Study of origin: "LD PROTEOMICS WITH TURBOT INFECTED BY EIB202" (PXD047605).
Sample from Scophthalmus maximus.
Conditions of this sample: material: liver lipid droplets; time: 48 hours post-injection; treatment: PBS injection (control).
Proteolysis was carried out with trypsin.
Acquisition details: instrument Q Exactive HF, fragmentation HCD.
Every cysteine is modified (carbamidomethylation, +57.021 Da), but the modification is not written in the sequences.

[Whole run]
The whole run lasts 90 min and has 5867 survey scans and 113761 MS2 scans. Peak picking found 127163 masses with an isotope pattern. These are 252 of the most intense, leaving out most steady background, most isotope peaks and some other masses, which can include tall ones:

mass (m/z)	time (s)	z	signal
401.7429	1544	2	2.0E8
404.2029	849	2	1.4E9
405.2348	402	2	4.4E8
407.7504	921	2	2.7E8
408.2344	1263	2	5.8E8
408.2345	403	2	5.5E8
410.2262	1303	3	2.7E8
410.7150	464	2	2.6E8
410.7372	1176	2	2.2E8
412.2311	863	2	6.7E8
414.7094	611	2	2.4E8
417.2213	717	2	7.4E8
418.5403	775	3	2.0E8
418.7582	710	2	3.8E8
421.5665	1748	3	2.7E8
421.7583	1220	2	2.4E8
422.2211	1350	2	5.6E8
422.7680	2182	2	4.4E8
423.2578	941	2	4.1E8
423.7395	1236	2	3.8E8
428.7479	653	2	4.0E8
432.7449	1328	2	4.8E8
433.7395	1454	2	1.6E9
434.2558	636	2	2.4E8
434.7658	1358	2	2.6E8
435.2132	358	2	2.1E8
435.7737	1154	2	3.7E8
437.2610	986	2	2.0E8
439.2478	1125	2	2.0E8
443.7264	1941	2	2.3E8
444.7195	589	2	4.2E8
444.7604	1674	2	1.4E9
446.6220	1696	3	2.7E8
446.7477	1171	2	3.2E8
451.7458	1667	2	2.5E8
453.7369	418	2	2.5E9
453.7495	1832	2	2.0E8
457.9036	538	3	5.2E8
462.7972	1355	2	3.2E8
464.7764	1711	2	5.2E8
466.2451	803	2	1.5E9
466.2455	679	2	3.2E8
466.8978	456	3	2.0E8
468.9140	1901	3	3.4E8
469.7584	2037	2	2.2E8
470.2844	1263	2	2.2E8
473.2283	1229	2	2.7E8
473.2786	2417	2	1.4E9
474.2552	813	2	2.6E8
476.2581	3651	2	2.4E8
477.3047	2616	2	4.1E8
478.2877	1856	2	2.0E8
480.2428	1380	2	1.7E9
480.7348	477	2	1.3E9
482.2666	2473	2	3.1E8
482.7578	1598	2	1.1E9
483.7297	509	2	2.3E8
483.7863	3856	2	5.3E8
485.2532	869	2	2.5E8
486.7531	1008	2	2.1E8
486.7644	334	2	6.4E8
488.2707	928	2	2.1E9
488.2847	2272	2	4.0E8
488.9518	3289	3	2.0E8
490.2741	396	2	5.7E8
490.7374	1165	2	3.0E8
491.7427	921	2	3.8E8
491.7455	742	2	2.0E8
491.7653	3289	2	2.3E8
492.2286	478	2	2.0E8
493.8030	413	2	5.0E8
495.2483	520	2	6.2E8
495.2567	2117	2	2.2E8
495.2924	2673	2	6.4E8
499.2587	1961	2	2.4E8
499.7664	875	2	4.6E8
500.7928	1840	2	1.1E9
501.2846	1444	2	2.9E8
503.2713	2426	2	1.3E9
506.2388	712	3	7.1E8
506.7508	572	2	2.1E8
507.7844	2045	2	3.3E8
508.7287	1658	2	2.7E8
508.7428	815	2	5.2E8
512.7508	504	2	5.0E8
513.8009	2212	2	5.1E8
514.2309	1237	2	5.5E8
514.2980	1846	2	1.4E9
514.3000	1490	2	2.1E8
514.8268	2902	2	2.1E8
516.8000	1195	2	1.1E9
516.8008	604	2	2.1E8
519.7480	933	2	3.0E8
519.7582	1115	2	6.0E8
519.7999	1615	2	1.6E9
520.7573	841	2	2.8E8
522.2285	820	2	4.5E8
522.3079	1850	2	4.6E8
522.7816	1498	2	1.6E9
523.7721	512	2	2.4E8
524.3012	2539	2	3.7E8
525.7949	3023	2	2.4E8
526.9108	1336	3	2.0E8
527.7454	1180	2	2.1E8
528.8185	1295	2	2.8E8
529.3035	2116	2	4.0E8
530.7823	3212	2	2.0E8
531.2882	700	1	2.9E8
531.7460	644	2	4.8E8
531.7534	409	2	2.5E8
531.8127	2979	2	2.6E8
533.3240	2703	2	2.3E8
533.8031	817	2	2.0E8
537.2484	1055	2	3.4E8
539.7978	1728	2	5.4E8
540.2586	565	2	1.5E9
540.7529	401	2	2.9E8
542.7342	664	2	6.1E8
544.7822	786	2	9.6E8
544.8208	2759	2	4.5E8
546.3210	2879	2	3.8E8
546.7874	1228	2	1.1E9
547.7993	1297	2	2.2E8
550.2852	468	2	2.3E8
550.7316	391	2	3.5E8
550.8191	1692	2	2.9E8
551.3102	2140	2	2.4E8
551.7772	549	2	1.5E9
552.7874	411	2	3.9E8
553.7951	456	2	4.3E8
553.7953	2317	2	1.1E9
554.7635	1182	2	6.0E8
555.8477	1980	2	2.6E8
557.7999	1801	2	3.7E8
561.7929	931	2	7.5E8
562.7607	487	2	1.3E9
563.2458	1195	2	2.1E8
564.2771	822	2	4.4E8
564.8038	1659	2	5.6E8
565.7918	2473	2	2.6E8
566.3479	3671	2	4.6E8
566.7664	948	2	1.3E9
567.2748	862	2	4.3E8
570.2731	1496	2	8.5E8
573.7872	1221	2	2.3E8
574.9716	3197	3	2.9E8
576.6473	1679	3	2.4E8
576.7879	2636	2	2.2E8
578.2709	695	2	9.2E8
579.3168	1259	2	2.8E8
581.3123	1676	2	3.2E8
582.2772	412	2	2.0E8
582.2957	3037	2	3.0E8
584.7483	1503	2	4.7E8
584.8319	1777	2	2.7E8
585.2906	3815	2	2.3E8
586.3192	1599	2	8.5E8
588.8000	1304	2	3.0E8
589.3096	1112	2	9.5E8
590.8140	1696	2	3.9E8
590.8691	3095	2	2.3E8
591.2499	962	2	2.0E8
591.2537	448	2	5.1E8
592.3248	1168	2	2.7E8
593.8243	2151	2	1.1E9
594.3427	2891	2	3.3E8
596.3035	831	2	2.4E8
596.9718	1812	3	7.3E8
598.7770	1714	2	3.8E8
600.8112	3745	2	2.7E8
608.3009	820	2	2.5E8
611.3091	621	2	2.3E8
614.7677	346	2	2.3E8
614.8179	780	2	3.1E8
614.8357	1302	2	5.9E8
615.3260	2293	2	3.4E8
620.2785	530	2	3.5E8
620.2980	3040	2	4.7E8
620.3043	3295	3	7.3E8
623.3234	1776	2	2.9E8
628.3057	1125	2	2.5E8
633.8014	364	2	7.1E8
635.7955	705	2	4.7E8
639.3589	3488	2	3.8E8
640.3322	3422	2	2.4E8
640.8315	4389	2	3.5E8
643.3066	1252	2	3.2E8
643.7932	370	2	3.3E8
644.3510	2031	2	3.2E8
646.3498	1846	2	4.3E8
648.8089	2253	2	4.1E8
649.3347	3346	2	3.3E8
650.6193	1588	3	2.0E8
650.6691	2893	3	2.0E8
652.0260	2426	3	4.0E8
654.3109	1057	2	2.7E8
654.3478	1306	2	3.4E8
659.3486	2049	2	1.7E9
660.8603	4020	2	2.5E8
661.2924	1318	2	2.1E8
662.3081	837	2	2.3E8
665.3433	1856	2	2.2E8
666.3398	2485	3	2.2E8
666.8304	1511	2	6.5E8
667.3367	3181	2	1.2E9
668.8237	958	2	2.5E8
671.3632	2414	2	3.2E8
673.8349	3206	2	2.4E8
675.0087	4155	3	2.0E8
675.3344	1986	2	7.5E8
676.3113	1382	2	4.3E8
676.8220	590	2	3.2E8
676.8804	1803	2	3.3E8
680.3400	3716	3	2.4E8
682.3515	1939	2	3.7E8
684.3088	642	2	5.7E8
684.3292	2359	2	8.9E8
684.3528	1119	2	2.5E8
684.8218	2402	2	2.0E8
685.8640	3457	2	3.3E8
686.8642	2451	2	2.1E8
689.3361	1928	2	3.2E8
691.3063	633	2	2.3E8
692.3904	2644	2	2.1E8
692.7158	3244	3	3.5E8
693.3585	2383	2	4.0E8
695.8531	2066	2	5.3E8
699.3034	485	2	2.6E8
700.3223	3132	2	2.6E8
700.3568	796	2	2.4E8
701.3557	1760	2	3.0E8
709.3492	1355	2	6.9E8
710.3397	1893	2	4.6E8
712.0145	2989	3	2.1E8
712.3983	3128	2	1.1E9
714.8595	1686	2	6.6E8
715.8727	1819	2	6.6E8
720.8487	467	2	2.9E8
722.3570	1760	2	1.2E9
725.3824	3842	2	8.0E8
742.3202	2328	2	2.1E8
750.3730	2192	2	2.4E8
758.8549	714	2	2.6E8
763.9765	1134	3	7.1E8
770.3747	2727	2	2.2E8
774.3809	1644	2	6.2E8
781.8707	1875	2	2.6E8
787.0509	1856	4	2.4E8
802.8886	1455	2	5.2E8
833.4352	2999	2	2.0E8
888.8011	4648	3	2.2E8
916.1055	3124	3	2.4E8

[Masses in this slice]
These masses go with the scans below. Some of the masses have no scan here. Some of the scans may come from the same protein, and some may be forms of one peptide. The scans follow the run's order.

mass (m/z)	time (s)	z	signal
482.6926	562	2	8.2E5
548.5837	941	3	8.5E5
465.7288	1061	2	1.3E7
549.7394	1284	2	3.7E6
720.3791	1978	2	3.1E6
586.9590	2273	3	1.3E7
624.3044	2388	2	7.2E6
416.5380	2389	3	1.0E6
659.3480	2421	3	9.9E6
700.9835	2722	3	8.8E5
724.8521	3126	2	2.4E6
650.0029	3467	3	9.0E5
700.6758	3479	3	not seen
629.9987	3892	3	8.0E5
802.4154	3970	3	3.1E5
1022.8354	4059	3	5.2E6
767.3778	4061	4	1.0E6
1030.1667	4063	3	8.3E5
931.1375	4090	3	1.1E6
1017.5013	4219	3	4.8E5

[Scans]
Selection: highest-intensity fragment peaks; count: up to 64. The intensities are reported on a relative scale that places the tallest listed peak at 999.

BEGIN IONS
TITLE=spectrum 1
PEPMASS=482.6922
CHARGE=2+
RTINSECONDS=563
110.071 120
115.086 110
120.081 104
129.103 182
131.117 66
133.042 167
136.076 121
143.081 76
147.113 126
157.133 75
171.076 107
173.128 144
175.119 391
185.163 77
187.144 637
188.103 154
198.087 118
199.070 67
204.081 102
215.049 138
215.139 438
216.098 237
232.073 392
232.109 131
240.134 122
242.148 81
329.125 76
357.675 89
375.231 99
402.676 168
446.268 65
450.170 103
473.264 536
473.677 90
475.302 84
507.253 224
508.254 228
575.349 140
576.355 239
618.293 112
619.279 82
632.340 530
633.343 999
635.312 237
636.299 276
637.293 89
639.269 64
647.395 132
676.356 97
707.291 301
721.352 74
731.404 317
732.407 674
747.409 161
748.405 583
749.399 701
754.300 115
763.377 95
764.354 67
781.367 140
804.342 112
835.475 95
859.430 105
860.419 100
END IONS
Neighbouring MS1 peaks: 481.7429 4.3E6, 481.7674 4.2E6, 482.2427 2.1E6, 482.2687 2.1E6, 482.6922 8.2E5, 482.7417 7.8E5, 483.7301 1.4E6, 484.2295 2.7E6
Interpretation: CPAWCDR, probability 90%
Source protein: inositol-polyphosphate 5-phosphatase (INPP5A, A0A8D3DF92)
Fragment matches: a1 at 133.042, y1 at 175.119, b3 at 329.125, y6^2 at 402.676, y3 at 450.170, precursor-H2O^2 at 473.677, y5 at 707.291, y6 at 804.342

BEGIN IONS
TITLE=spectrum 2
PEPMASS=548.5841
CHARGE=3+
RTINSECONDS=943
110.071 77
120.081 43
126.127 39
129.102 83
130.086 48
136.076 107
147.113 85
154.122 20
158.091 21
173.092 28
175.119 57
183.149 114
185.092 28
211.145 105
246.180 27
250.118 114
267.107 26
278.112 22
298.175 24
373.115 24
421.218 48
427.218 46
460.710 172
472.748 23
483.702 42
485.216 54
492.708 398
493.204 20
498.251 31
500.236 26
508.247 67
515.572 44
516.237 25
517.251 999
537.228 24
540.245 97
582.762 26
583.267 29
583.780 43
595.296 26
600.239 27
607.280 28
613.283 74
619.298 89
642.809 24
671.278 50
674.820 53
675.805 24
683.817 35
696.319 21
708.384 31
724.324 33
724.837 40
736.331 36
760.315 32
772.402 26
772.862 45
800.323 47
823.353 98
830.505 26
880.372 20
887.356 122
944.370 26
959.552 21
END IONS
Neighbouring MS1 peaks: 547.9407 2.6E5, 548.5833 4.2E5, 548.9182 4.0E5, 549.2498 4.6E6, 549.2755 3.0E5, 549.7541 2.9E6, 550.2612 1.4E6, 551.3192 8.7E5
Interpretation: NYEASM(+15.99)SHVDTFVK, probability 90%
Source protein: inositol-polyphosphate 5-phosphatase (INPP5A, A0A8D3DF92)
Fragment matches: H immonium at 110.071, F immonium at 120.081, y1-H2O at 129.102, y1-NH3 at 130.086, Y immonium at 136.076, y1 at 147.113, y2 at 246.180, a2 at 250.118, b2 at 278.112, y10^2 at 583.780, y11^2 at 619.298, y12-H2O^2 at 674.820, y12^2 at 683.817, y6 at 708.384

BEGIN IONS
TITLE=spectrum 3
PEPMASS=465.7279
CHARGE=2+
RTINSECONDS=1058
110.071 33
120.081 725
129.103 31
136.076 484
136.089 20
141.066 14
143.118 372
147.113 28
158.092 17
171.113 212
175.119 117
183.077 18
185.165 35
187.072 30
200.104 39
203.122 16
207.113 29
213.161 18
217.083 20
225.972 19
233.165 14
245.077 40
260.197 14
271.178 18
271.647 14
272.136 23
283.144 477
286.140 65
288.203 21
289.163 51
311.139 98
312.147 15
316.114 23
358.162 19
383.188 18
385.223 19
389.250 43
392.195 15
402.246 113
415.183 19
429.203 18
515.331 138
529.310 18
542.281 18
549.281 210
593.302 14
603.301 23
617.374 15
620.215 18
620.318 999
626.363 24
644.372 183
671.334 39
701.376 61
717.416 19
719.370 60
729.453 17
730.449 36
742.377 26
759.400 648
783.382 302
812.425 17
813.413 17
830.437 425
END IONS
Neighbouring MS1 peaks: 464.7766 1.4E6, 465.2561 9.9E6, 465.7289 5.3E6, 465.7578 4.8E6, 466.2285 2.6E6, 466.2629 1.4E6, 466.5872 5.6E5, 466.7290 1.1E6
Interpretation: FYACTLR, probability 99%
Source protein: NADH dehydrogenase [ubiquinone] 1 beta subcomplex subunit 9 (ndufb9, A0A2U9CWT7)
Fragment matches: F immonium at 120.081, Y immonium at 136.076, y1-NH3 at 158.092, y1 at 175.119, y2-NH3 at 271.178, a2 at 283.144, y2 at 288.203, b2 at 311.139, y6-H2O^2 at 383.188, y3 at 389.250, y6^2 at 392.195, y4 at 549.281, y5 at 620.318, y6 at 783.382
Likely interfering peptide: VADELLNR [z=2] - b2 at 171.113, b3 at 286.140, y2 at 289.163, y3 at 402.246, b4 at 415.183, y4 at 515.331, y5 at 644.372, y6 at 759.400, y7 at 830.437

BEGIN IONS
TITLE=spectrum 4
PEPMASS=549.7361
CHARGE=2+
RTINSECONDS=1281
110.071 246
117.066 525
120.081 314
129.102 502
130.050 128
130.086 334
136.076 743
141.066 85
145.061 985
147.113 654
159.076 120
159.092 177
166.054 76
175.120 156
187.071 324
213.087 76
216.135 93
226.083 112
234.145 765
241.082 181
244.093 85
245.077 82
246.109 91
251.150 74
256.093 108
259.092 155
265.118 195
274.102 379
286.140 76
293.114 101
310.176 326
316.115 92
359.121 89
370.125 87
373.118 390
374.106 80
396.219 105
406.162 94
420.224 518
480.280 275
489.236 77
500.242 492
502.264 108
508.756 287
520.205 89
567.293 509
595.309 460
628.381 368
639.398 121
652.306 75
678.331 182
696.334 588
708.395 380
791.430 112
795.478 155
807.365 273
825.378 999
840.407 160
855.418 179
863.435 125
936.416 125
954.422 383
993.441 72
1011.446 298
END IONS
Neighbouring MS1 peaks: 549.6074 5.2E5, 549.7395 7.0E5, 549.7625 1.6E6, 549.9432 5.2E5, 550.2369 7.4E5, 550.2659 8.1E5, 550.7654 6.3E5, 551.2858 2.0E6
Interpretation: SGEEEFWSK, probability 90%
Source protein: NADH dehydrogenase [ubiquinone] 1 beta subcomplex subunit 9 (ndufb9, A0A2U9CWT7)
Fragment matches: a2 at 117.066, F immonium at 120.081, y1-H2O at 129.102, y1-NH3 at 130.086, b2 at 145.061, y1 at 147.113, int(GE-CO) at 159.076, W immonium at 159.092, int(GE) at 187.071, y2-H2O at 216.135, y2 at 234.145, int(EE-H2O) at 241.082, a3 at 246.109, b3-H2O at 256.093, int(EE) at 259.092, b3 at 274.102, int(GEE) at 316.115, int(EEF) at 406.162, y3 at 420.224, y4 at 567.293, y5-H2O at 678.331, y5 at 696.334, y6-H2O at 807.365, y6 at 825.378, y7-H2O at 936.416, y7 at 954.422, y8 at 1011.446

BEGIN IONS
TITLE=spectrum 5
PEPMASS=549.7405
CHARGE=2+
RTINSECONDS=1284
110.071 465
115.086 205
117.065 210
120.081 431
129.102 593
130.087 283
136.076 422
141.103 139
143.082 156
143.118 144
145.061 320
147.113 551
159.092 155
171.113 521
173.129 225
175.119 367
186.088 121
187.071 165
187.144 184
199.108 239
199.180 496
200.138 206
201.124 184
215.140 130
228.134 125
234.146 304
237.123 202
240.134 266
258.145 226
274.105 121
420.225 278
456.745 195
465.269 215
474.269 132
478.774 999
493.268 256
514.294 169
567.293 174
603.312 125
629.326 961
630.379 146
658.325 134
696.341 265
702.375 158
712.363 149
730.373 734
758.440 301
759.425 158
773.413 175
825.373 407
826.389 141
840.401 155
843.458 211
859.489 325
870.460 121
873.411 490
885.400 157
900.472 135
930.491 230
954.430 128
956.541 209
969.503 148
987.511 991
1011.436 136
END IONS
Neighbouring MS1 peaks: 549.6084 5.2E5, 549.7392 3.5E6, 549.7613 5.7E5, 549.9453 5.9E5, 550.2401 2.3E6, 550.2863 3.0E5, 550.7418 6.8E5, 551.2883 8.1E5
The same precursor as scan 4 and at about the same time. The peaks in common include that scan's y1, y2, y3, y4, y5, y6, y7 and y8.
Interpretation: SGEEEFWSK, probability 99%
Source protein: NADH dehydrogenase [ubiquinone] 1 beta subcomplex subunit 9 (ndufb9, A0A2U9CWT7)
Fragment matches: a2 at 117.065, F immonium at 120.081, y1-H2O at 129.102, y1-NH3 at 130.087, b2 at 145.061, y1 at 147.113, W immonium at 159.092, y2 at 234.146, b3 at 274.105, y3 at 420.225, y4 at 567.293, y5 at 696.341, y6 at 825.373, y7 at 954.430, y8 at 1011.436

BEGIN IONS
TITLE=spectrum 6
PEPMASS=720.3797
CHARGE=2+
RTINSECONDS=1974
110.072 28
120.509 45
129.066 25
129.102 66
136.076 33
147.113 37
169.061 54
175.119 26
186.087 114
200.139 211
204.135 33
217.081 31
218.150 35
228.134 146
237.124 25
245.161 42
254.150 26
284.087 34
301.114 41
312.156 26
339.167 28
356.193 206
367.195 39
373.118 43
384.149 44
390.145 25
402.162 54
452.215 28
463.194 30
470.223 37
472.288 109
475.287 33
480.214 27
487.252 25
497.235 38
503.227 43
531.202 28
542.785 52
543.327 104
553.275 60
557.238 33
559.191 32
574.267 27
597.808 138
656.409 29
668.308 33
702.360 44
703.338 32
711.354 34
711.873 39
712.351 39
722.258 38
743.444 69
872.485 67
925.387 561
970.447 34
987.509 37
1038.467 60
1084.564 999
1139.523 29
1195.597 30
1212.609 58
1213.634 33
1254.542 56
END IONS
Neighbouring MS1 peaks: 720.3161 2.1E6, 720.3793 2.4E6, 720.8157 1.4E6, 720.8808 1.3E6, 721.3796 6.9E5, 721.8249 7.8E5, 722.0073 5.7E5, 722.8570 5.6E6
Interpretation: NLQPDESIAPSLR, probability 99%
Source protein: ADP-ribosylation factor GTPase-activating protein 3 (ARFGAP3, A0A2U9B2J0)
Fragment matches: y1 at 175.119, a2 at 200.139, int(ES) at 217.081, b2 at 228.134, b3-NH3 at 339.167, b3 at 356.193, y4 at 472.288, y10^2 at 542.785, y5 at 543.327, y11-H2O^2 at 597.808, y6 at 656.409, y7 at 743.444, y8 at 872.485, y9 at 987.509, y10 at 1084.564, y11-NH3 at 1195.597

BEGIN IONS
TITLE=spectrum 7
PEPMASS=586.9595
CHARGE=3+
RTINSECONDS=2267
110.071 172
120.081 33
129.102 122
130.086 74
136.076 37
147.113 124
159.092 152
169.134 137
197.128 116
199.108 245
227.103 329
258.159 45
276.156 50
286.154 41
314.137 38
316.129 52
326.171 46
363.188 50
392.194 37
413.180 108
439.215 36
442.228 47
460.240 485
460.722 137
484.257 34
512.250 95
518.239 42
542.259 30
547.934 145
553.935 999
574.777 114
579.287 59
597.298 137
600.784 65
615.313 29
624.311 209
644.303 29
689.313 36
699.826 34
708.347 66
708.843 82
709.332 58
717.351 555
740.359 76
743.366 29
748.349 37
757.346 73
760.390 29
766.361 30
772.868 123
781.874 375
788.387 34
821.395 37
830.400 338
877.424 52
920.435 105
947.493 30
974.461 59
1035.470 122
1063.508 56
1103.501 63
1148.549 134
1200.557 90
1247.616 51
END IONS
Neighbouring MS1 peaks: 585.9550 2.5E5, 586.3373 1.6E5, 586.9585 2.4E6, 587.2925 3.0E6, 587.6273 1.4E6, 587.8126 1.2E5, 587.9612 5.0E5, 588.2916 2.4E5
Interpretation: VPEWVLDHWHPSEK, probability 99%
Source protein: NADH dehydrogenase [ubiquinone] 1 beta subcomplex subunit 9 (ndufb9, A0A2U9CWT7)
Fragment matches: H immonium at 110.071, y1-H2O at 129.102, y1-NH3 at 130.086, y1 at 147.113, W immonium at 159.092, a2 at 169.134, b2 at 197.128, int(PE-CO) at 199.108, int(PE) at 227.103, int(WV-CO) at 258.159, y2 at 276.156, int(WV) at 286.154, int(PSE) at 314.137, int(EW) at 316.129, b3 at 326.171, y3 at 363.188, y6^2 at 392.194, int(PEW) at 413.180, y4-H2O at 442.228, y4 at 460.240, y7^2 at 460.722, a4 at 484.257, b4 at 512.250, y8^2 at 518.239, y13^3 at 553.935, y9^2 at 574.777, y5-H2O at 579.287, y5 at 597.298, y10^2 at 624.311, y11-H2O^2 at 708.347, y11-NH3^2 at 708.843, y11^2 at 717.351, int(PEWVLD) at 740.359, y12-H2O^2 at 772.868, y12^2 at 781.874, y13-H2O^2 at 821.395, y13^2 at 830.400, y7 at 920.435, y8 at 1035.470, y9 at 1148.549, y10 at 1247.616

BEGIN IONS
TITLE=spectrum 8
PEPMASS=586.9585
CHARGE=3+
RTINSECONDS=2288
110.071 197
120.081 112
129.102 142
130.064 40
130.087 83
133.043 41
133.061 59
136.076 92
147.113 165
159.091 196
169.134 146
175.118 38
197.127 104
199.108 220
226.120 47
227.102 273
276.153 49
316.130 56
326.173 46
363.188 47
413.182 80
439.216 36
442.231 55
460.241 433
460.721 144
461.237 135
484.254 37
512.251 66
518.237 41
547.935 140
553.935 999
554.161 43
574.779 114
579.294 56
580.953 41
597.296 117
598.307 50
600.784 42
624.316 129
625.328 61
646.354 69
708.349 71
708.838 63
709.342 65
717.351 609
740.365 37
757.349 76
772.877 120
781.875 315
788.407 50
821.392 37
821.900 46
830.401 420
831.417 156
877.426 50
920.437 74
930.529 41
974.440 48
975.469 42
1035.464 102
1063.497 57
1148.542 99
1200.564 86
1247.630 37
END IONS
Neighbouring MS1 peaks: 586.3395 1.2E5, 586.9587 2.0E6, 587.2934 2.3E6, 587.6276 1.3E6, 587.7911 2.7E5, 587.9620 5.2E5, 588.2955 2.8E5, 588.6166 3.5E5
Same precursor as scan 7 and at about the same time. The peaks in common include that scan's y9, y9^2, y10, y10^2, y11^2, y12^2, y13^2 and y13^3.
Interpretation: VPEWVLDHWHPSEK, probability 99%
Source protein: NADH dehydrogenase [ubiquinone] 1 beta subcomplex subunit 9 (ndufb9, A0A2U9CWT7)
Fragment matches: H immonium at 110.071, y1-H2O at 129.102, y1-NH3 at 130.087, y1 at 147.113, W immonium at 159.091, a2 at 169.134, b2 at 197.127, int(PE-CO) at 199.108, int(PE) at 227.102, y2 at 276.153, int(EW) at 316.130, b3 at 326.173, y3 at 363.188, int(PEW) at 413.182, y4-H2O at 442.231, y4 at 460.241, y7^2 at 460.721, a4 at 484.254, b4 at 512.251, y8^2 at 518.237, y13^3 at 553.935, y9^2 at 574.779, y5-H2O at 579.294, precursor-H2O^3 at 580.953, y5 at 597.296, y10^2 at 624.316, y11-H2O^2 at 708.349, y11-NH3^2 at 708.838, y11-NH3^2 M+1 at 709.342, y11^2 at 717.351, int(PEWVLD) at 740.365, y12-H2O^2 at 772.877, y12^2 at 781.875, y13-H2O^2 at 821.392, y13-H2O^2 M+1 at 821.900, y13^2 at 830.401, y7 at 920.437, y8 at 1035.464, y9 at 1148.542, y10 at 1247.630

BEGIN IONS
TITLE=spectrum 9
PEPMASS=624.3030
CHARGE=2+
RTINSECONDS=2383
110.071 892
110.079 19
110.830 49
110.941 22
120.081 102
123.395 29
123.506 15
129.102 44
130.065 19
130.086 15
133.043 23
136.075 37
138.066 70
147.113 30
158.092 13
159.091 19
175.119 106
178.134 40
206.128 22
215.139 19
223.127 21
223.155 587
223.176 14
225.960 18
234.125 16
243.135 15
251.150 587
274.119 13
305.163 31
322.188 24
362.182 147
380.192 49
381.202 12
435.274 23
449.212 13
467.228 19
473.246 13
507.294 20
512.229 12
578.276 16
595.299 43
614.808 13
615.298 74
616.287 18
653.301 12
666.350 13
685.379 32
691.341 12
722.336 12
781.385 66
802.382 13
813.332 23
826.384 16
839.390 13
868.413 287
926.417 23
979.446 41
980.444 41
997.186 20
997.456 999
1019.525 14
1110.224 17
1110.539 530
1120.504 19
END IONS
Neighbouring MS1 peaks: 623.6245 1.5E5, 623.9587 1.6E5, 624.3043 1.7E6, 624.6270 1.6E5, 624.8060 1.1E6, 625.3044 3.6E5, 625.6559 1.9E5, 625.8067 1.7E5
Interpretation: HLESWCIFR, probability 99%
Source protein: NADH dehydrogenase [ubiquinone] 1 beta subcomplex subunit 9 (ndufb9, A0A2U9CWT7)
Fragment matches: H immonium at 110.071, F immonium at 120.081, C(cam) immonium at 133.043, y1-NH3 at 158.092, W immonium at 159.091, y1 at 175.119, int(LE-CO) at 215.139, a2 at 223.155, int(LE) at 243.135, b2 at 251.150, int(SW) at 274.119, y2-NH3 at 305.163, y2 at 322.188, b3-H2O at 362.182, b3 at 380.192, y3 at 435.274, b4-H2O at 449.212, b4 at 467.228, y4-NH3 at 578.276, y4 at 595.299, precursor-H2O^2 at 615.298, b5 at 653.301, y5 at 781.385, b6 at 813.332, y6 at 868.413, b7 at 926.417, y7-H2O at 979.446, y7-H2O M+1 at 980.444, y7 at 997.456, y8 at 1110.539

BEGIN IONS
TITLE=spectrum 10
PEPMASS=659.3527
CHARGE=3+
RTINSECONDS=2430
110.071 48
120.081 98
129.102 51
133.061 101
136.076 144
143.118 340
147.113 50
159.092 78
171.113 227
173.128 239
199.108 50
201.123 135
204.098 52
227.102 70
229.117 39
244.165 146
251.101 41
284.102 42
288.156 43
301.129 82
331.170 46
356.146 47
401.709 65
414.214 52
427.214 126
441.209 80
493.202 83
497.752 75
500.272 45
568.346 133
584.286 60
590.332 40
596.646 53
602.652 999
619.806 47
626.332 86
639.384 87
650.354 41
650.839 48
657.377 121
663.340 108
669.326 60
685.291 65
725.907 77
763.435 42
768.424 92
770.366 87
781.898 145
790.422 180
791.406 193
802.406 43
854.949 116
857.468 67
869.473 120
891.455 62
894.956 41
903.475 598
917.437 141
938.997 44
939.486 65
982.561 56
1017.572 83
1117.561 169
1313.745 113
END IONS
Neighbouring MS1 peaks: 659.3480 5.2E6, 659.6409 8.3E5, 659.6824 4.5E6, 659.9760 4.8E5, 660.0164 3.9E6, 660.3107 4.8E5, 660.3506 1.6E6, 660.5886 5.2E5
Interpretation: not identified

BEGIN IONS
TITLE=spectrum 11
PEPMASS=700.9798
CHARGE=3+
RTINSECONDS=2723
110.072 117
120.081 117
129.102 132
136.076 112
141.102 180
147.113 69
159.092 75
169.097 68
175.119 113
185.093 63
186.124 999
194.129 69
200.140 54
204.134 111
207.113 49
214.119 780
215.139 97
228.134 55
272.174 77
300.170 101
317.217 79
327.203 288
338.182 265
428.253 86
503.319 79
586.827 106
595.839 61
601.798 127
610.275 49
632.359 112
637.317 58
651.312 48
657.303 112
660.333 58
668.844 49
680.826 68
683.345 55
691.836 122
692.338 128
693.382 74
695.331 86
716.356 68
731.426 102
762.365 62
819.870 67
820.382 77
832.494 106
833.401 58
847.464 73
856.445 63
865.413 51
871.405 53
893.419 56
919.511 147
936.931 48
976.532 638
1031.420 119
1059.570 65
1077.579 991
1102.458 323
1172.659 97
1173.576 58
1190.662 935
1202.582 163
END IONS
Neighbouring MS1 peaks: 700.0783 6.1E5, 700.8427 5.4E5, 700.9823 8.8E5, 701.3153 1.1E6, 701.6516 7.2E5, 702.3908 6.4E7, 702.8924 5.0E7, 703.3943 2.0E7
Interpretation: MPSFDYSAPSSVHLEDYR, probability 90%
Source protein: Transporter (SMAX5B_020118, A0A2U9CMX8)
Fragment matches: H immonium at 110.072, F immonium at 120.081, Y immonium at 136.076, y1 at 175.119, y2 at 338.182, y10^2 at 601.798, y11^2 at 637.317, y17^3 at 657.303, y12^2 at 680.826, y5 at 695.331, y13^2 at 762.365, y14^2 at 819.870, y15^2 at 893.419, y16^2 at 936.931, y10 at 1202.582

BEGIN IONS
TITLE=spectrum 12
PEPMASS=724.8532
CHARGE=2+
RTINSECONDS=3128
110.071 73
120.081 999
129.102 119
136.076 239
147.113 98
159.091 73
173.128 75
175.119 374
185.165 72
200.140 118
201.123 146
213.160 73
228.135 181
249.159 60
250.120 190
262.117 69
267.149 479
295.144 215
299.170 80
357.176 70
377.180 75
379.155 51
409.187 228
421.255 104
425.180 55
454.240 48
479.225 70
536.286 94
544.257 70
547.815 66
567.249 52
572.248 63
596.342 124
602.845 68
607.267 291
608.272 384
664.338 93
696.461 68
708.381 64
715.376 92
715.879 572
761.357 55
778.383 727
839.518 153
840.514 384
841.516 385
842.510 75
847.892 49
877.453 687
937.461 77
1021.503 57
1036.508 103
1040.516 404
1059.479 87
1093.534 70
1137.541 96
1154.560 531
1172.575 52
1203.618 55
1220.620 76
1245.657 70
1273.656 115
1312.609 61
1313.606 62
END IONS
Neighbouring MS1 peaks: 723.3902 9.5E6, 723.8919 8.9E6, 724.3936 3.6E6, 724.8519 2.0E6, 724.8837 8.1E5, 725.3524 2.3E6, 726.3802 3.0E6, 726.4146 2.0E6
Interpretation: FFNYVNQDVFR, probability 99%
Source protein: inositol-polyphosphate 5-phosphatase (INPP5A, A0A8D3DF92)
Fragment matches: F immonium at 120.081, Y immonium at 136.076, y1 at 175.119, int(FN) at 262.117, a2 at 267.149, b2 at 295.144, int(NYV) at 377.180, b3 at 409.187, y3 at 421.255, int(FNY) at 425.180, y4 at 536.286, a4 at 544.257, b4 at 572.248, y5 at 664.338, y6-NH3 at 761.357, y6 at 778.383, y7 at 877.453, y8 at 1040.516, y9-NH3 at 1137.541, y9 at 1154.560

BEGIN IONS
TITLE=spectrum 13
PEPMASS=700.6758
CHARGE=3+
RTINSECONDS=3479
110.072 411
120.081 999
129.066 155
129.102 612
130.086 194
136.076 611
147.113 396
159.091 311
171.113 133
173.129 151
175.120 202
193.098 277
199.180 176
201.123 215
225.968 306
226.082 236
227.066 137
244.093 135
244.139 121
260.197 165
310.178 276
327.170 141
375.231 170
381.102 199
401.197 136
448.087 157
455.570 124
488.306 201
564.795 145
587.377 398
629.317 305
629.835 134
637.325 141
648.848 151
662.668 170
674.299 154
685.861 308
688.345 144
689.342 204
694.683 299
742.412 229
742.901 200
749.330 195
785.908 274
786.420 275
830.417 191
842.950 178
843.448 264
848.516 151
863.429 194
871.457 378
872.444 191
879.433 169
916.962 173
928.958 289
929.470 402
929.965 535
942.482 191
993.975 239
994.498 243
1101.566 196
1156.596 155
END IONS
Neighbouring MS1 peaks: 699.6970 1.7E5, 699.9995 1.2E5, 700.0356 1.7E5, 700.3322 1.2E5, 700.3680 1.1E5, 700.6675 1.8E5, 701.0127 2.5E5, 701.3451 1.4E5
Interpretation: ENN(+0.98)GNSLLEFDKELSVYK, probability 90%
Source protein: inositol-polyphosphate 5-phosphatase (INPP5A, A0A8D3DF92)
Fragment matches: F immonium at 120.081, y1-H2O at 129.102, y1-NH3 at 130.086, Y immonium at 136.076, y1 at 147.113, b2-H2O at 226.082, b2-NH3 at 227.066, b2 at 244.093, y2 at 310.178, y9^2 at 564.795, y10^2 at 629.317, y11^2 at 685.861, precursor-H2O^3 at 694.683, y12^2 at 742.412, y13^2 at 785.908, y14^2 at 842.950, y14^2 M+1 at 843.448, y15^2 at 871.457, y16^2 at 928.958

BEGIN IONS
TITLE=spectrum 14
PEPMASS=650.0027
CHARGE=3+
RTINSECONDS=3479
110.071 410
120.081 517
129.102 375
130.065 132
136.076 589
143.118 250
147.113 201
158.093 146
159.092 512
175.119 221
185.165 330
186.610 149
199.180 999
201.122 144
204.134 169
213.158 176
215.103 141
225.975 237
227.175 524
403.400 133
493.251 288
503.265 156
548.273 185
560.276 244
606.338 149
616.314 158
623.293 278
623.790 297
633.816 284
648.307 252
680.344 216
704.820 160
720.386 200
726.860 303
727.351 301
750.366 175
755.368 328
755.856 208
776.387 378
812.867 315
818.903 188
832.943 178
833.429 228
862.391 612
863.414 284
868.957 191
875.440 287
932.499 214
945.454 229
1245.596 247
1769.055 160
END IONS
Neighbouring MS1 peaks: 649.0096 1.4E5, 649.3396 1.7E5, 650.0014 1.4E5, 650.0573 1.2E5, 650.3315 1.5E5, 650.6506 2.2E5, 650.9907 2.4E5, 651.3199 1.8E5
Interpretation: no reliable match

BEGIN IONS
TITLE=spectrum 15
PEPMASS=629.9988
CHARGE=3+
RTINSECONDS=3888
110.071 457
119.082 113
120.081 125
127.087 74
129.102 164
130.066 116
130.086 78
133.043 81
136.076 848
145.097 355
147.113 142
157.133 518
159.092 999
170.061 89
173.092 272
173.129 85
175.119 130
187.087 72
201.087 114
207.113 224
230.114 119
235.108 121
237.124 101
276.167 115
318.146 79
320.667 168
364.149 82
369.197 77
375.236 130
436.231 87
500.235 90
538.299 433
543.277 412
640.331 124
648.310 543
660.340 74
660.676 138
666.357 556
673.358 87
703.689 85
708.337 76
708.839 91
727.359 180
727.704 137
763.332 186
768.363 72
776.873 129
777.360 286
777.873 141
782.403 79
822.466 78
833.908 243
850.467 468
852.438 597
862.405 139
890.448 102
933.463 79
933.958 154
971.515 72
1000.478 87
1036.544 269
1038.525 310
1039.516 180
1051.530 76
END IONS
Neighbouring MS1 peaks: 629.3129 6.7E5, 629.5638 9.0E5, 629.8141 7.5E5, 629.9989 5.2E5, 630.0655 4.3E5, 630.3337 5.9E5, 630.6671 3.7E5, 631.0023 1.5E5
Interpretation: KEGDLPPLWWQYVTR, probability 99%
Source protein: NADH dehydrogenase [ubiquinone] 1 beta subcomplex subunit 9 (ndufb9, A0A2U9CWT7)
Fragment matches: Y immonium at 136.076, W immonium at 159.092, y1 at 175.119, y2 at 276.167, b6^2 at 320.667, b7^2 at 369.197, y3 at 375.236, y4 at 538.299, b5 at 543.277, b6 at 640.331, y5 at 666.357, y10^2 at 673.358, b8 at 850.467, y6 at 852.438, b9 at 1036.544, y7 at 1038.525

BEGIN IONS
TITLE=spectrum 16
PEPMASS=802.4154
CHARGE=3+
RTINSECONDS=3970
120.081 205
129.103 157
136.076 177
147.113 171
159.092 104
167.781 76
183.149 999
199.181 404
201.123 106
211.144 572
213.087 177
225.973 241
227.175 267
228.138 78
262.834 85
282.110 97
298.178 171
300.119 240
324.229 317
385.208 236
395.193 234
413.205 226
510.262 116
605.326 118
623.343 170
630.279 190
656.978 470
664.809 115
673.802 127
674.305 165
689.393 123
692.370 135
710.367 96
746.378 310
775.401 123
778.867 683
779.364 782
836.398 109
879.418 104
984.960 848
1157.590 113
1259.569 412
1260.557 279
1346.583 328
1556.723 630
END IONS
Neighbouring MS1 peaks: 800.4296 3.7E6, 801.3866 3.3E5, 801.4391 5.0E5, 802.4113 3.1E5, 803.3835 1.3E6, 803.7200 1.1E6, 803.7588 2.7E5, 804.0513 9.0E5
Interpretation: LLPIPDSLPISPDDGEHADIYK, probability 90%
Source protein: RUN domain-containing protein (F2P81_005568, A0A6A4T3G4)
Fragment matches: y1-H2O at 129.103, Y immonium at 136.076, y1 at 147.113, int(LP-CO) at 183.149, a2 at 199.181, int(SL) at 201.123, int(LP) at 211.144, int(PD) at 213.087, b2 at 227.175, int(PDS-H2O) at 282.110, int(SLP) at 298.178, int(PDS) at 300.119, b3 at 324.229, int(IPDS) at 413.205, int(PIPDSL) at 623.343, y11^2 at 630.279, y12^2 at 673.802, y12^2 M+1 at 674.305, y6 at 746.378, y14^2 at 778.867, y14^2 M+1 at 779.364, y18^2 at 984.960, y11 at 1259.569, y12 at 1346.583, y14 at 1556.723

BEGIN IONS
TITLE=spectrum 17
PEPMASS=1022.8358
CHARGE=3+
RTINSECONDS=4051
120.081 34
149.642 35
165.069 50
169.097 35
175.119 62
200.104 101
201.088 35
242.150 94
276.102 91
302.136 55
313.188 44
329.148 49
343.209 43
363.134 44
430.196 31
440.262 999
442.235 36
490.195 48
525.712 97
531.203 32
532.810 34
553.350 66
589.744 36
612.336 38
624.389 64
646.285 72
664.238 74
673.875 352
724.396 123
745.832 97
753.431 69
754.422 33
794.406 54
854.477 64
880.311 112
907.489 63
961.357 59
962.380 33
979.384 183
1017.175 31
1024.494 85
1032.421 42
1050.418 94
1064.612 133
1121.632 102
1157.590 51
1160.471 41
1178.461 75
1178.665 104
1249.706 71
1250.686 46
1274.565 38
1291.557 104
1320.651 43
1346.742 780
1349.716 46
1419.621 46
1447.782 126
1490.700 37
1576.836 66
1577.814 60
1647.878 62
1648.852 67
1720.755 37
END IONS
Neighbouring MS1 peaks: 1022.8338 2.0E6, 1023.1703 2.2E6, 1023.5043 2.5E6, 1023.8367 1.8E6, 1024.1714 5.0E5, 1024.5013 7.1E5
Interpretation: M(+15.99)QSWDSEVAQLQAETPAGGPLTEALPPAR, probability 99%
Source protein: NADH dehydrogenase [ubiquinone] 1 beta subcomplex subunit 9 (ndufb9, A0A2U9CWT7)
Fragment matches: int(PA) at 169.097, y1 at 175.119, int(AQ) at 200.104, int(AE) at 201.088, int(QL) at 242.150, b2 at 276.102, int(AET) at 302.136, int(AQL) at 313.188, int(QAE) at 329.148, y3 at 343.209, b3 at 363.134, int(QAET) at 430.196, y4 at 440.262, b4-H2O at 531.203, y10^2 at 532.810, y5 at 553.350, y6 at 624.389, b5 at 664.238, y14^2 at 673.875, y15^2 at 724.396, y7 at 753.431, y8 at 854.477, b7 at 880.311, b8-H2O at 961.357, b8 at 979.384, precursor-NH3^3 at 1017.175, b9-H2O at 1032.421, b9 at 1050.418, y10 at 1064.612, y11 at 1121.632, b10-H2O at 1160.471, b10 at 1178.461, y12 at 1178.665, y13 at 1249.706, b11 at 1291.557, y14 at 1346.742, b12 at 1419.621, y15 at 1447.782, y16 at 1576.836, y17 at 1647.878, b15 at 1720.755

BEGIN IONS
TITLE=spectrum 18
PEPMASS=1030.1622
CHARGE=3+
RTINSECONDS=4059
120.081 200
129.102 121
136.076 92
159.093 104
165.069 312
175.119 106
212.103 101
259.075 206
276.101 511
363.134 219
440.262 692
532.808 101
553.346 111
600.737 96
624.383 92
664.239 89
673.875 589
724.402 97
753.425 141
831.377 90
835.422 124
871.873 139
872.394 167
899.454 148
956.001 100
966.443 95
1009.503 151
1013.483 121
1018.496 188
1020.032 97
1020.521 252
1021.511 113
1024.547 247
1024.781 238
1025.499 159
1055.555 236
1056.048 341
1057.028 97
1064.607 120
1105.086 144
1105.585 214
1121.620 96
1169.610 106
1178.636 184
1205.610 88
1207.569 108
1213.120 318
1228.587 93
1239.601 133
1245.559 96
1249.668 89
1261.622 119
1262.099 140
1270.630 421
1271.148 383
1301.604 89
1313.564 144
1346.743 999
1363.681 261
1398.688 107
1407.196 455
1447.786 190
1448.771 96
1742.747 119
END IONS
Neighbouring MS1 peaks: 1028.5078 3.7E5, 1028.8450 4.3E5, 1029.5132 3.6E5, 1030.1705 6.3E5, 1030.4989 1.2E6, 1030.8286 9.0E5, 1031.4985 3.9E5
Compared with scan 17, the neutral mass is about 21.98 Da heavier. Recurring here: that scan's y7, y10, y10^2, y11, y14, y14^2, y15 and y15^2. Shifted by that mass: that scan's b15 to 1742.747.
Interpretation: M(+15.99)QSWDSEVAQLQAETPAGGPLTEALPPAR and a sodium ion in place of a proton (+21.982 Da), position not fixed by the fragments, probability 90%
Source protein: NADH dehydrogenase [ubiquinone] 1 beta subcomplex subunit 9 (ndufb9, A0A2U9CWT7)
Fragment matches: W immonium at 159.093, y1 at 175.119, b2-CH4SO at 212.103, b2-NH3 at 259.075, b2 at 276.101, b3 at 363.134, y4 at 440.262, y10^2 at 532.808, y5 at 553.346, y6 at 624.383, b5 at 664.239, y14^2 at 673.875, y15^2 at 724.402, y7 at 753.425, y17^2 at 835.422, y18^2 at 899.454, y19^2 at 956.001, y20^2 at 1020.032, y21^2 at 1055.555, y21^2 M+1 at 1056.048, y10 at 1064.607, y22^2 at 1105.086, y22^2 M+1 at 1105.585, y11 at 1121.620, y23^2 at 1169.610, y12 at 1178.636, y24^2 at 1213.120, y25-H2O^2 at 1261.622, y25^2 at 1270.630, y14 at 1346.743, y26^2 at 1363.681, y27-NH3^2 at 1398.688, y27^2 at 1407.196, y15 at 1447.786, b15 at 1742.747

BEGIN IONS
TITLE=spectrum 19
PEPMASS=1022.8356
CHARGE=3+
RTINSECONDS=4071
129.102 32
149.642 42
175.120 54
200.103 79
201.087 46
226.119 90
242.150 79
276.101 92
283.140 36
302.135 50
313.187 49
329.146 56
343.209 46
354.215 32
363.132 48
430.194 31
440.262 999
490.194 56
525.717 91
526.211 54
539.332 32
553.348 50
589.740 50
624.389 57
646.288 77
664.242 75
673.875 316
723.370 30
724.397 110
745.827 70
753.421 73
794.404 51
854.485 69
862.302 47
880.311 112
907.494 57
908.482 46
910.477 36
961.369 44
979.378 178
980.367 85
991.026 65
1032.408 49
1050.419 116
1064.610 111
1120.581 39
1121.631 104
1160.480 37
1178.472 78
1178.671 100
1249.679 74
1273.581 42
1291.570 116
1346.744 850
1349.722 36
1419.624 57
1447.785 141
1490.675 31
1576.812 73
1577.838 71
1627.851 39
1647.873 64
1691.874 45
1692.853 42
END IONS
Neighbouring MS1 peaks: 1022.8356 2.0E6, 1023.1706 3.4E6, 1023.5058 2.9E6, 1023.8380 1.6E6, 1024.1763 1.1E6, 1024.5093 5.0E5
The same precursor as scan 17 and at about the same time. Shared peaks include scan 17's y12, y13, y14, y14^2, y15, y15^2, y16 and y17.
Interpretation: M(+15.99)QSWDSEVAQLQAETPAGGPLTEALPPAR, probability 99%
Source protein: NADH dehydrogenase [ubiquinone] 1 beta subcomplex subunit 9 (ndufb9, A0A2U9CWT7)
Fragment matches: y1 at 175.120, int(AQ) at 200.103, int(AE) at 201.087, int(PAG) at 226.119, int(QL) at 242.150, b2 at 276.101, int(PAGG) at 283.140, int(AET) at 302.135, int(AQL) at 313.187, int(QAE) at 329.146, y3 at 343.209, b3 at 363.132, int(QAET) at 430.194, y4 at 440.262, y5 at 553.348, y6 at 624.389, b5 at 664.242, y14^2 at 673.875, y15^2 at 724.397, y7 at 753.421, y8 at 854.485, b7-H2O at 862.302, b7 at 880.311, b8-H2O at 961.369, b8 at 979.378, b9-H2O at 1032.408, b9 at 1050.419, y10 at 1064.610, y11 at 1121.631, b10-H2O at 1160.480, b10 at 1178.472, y12 at 1178.671, y13 at 1249.679, b11 at 1291.570, y14 at 1346.744, b12 at 1419.624, y15 at 1447.785, b13 at 1490.675, y16 at 1576.812, y17 at 1647.873

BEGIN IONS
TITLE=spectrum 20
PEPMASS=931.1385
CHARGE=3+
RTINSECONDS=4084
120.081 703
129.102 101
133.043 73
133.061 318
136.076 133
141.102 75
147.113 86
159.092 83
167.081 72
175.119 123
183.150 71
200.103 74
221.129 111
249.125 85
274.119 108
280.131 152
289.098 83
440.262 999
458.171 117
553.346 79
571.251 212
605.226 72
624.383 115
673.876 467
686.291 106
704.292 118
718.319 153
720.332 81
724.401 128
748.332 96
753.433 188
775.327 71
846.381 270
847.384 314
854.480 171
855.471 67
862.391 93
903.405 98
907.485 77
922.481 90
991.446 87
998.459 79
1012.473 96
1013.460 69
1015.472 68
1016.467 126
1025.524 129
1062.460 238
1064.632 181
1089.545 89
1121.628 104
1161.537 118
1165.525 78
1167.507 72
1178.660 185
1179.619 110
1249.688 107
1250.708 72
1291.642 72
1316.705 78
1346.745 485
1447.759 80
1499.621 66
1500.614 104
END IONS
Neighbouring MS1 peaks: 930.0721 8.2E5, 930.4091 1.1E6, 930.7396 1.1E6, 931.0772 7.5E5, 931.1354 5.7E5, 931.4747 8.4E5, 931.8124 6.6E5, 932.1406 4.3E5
Against scan 19, the neutral mass is about 275.09 Da lighter. The peaks in common include scan 19's y7, y8, y11, y12, y13, y14, y14^2 and y15^2. Shifted by that mass: scan 19's b7 to 605.226 (b5 here), b8 to 704.292 (b6 here), b9 to 775.327 (b7 here), b11 to 1016.467 (b9 here).
Interpretation: SWDSEVAQLQAETPAGGPLTEALPPAR, probability 99%
Source protein: NADH dehydrogenase [ubiquinone] 1 beta subcomplex subunit 9 (ndufb9, A0A2U9CWT7)
Fragment matches: W immonium at 159.092, y1 at 175.119, int(AQ) at 200.103, b2 at 274.119, y4 at 440.262, b4-H2O at 458.171, y5 at 553.346, b5 at 605.226, y6 at 624.383, y14^2 at 673.876, b6 at 704.292, y15^2 at 724.401, y7 at 753.433, b7 at 775.327, y8 at 854.480, b9-H2O at 998.459, b9 at 1016.467, y11 at 1121.628, y12 at 1178.660, y13 at 1249.688, y14 at 1346.745

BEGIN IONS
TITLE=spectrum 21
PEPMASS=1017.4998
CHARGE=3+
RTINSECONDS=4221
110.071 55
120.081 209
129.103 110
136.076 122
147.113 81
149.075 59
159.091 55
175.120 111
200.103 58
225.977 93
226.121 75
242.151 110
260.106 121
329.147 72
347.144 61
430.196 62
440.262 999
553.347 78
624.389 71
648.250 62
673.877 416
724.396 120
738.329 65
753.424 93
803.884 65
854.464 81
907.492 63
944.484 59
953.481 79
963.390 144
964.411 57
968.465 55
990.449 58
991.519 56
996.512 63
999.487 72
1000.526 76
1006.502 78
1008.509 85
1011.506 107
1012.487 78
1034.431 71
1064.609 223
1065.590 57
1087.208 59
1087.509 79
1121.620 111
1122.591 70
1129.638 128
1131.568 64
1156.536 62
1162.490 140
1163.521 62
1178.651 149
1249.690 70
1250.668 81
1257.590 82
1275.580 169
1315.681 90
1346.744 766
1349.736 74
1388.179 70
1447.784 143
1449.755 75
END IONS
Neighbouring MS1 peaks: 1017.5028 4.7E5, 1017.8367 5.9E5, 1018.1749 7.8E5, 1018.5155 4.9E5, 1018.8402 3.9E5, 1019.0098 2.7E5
Against scan 19, the neutral mass is about 16.01 Da lighter. Recurring here: scan 19's y10, y11, y12, y13, y14, y14^2, y15 and y15^2. Moved by the same mass: scan 19's b5 to 648.250, b8 to 963.390, b9 to 1034.431, b10 to 1162.490, b11 to 1275.580.
Interpretation: MQSWDSEVAQLQAETPAGGPLTEALPPAR, probability 99%
Source protein: NADH dehydrogenase [ubiquinone] 1 beta subcomplex subunit 9 (ndufb9, A0A2U9CWT7)
Fragment matches: W immonium at 159.091, y1 at 175.120, int(AQ) at 200.103, int(PAG) at 226.121, int(QL) at 242.151, b2 at 260.106, int(QAE) at 329.147, b3 at 347.144, int(QAET) at 430.196, y4 at 440.262, y5 at 553.347, y6 at 624.389, b5 at 648.250, y14^2 at 673.877, y15^2 at 724.396, y7 at 753.424, y8 at 854.464, b8 at 963.390, y20-NH3^2 at 1000.526, precursor-H2O^3 at 1011.506, b9 at 1034.431, y10 at 1064.609, y11 at 1121.620, b10 at 1162.490, y12 at 1178.651, y13 at 1249.690, b11 at 1275.580, y14 at 1346.744, y15 at 1447.784

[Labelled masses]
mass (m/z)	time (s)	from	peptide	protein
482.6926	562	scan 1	CPAWCDR	INPP5A
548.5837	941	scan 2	NYEASM(+15.99)SHVDTFVK	INPP5A
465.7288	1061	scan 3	FYACTLR	ndufb9
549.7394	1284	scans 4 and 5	SGEEEFWSK	ndufb9
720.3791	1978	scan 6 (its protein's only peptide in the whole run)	NLQPDESIAPSLR	ARFGAP3 (rests on one peptide)
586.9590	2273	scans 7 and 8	VPEWVLDHWHPSEK	ndufb9
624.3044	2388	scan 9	HLESWCIFR	ndufb9
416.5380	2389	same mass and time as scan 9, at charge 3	HLESWCIFR	ndufb9
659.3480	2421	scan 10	unknown	-
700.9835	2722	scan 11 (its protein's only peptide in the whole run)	MPSFDYSAPSSVHLEDYR	Transporter (A0A2U9CMX8) (rests on one peptide)
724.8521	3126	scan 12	FFNYVNQDVFR	INPP5A
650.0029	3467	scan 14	unknown	-
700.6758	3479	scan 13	ENN(+0.98)GNSLLEFDKELSVYK	INPP5A
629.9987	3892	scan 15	KEGDLPPLWWQYVTR	ndufb9
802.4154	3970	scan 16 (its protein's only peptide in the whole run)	LLPIPDSLPISPDDGEHADIYK	RUN domain-containing protein (A0A6A4T3G4) (rests on one peptide)
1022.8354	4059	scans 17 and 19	M(+15.99)QSWDSEVAQLQAETPAGGPLTEALPPAR	ndufb9
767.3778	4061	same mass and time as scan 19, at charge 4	M(+15.99)QSWDSEVAQLQAETPAGGPLTEALPPAR	ndufb9
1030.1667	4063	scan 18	M(+15.99)QSWDSEVAQLQAETPAGGPLTEALPPAR with a sodium ion in place of a proton (+21.982 Da); the site is not settled	ndufb9
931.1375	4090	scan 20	SWDSEVAQLQAETPAGGPLTEALPPAR	ndufb9
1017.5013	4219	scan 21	MQSWDSEVAQLQAETPAGGPLTEALPPAR	ndufb9

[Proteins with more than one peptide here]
- Scans 1, 2, 12 and 13: 4 peptides of inositol-polyphosphate 5-phosphatase (INPP5A, A0A8D3DF92). These scans cover residues 61-74, 286-314 and 345-351 of its 421 residues.
- Scans 3, 4, 5, 7, 8, 9, 15, 17, 18, 19, 20 and 21: 7 peptides of NADH dehydrogenase [ubiquinone] 1 beta subcomplex subunit 9 (ndufb9, A0A2U9CWT7). These scans cover residues 22-30, 35-41, 62-70, 95-108 and 126-169 of its 175 residues.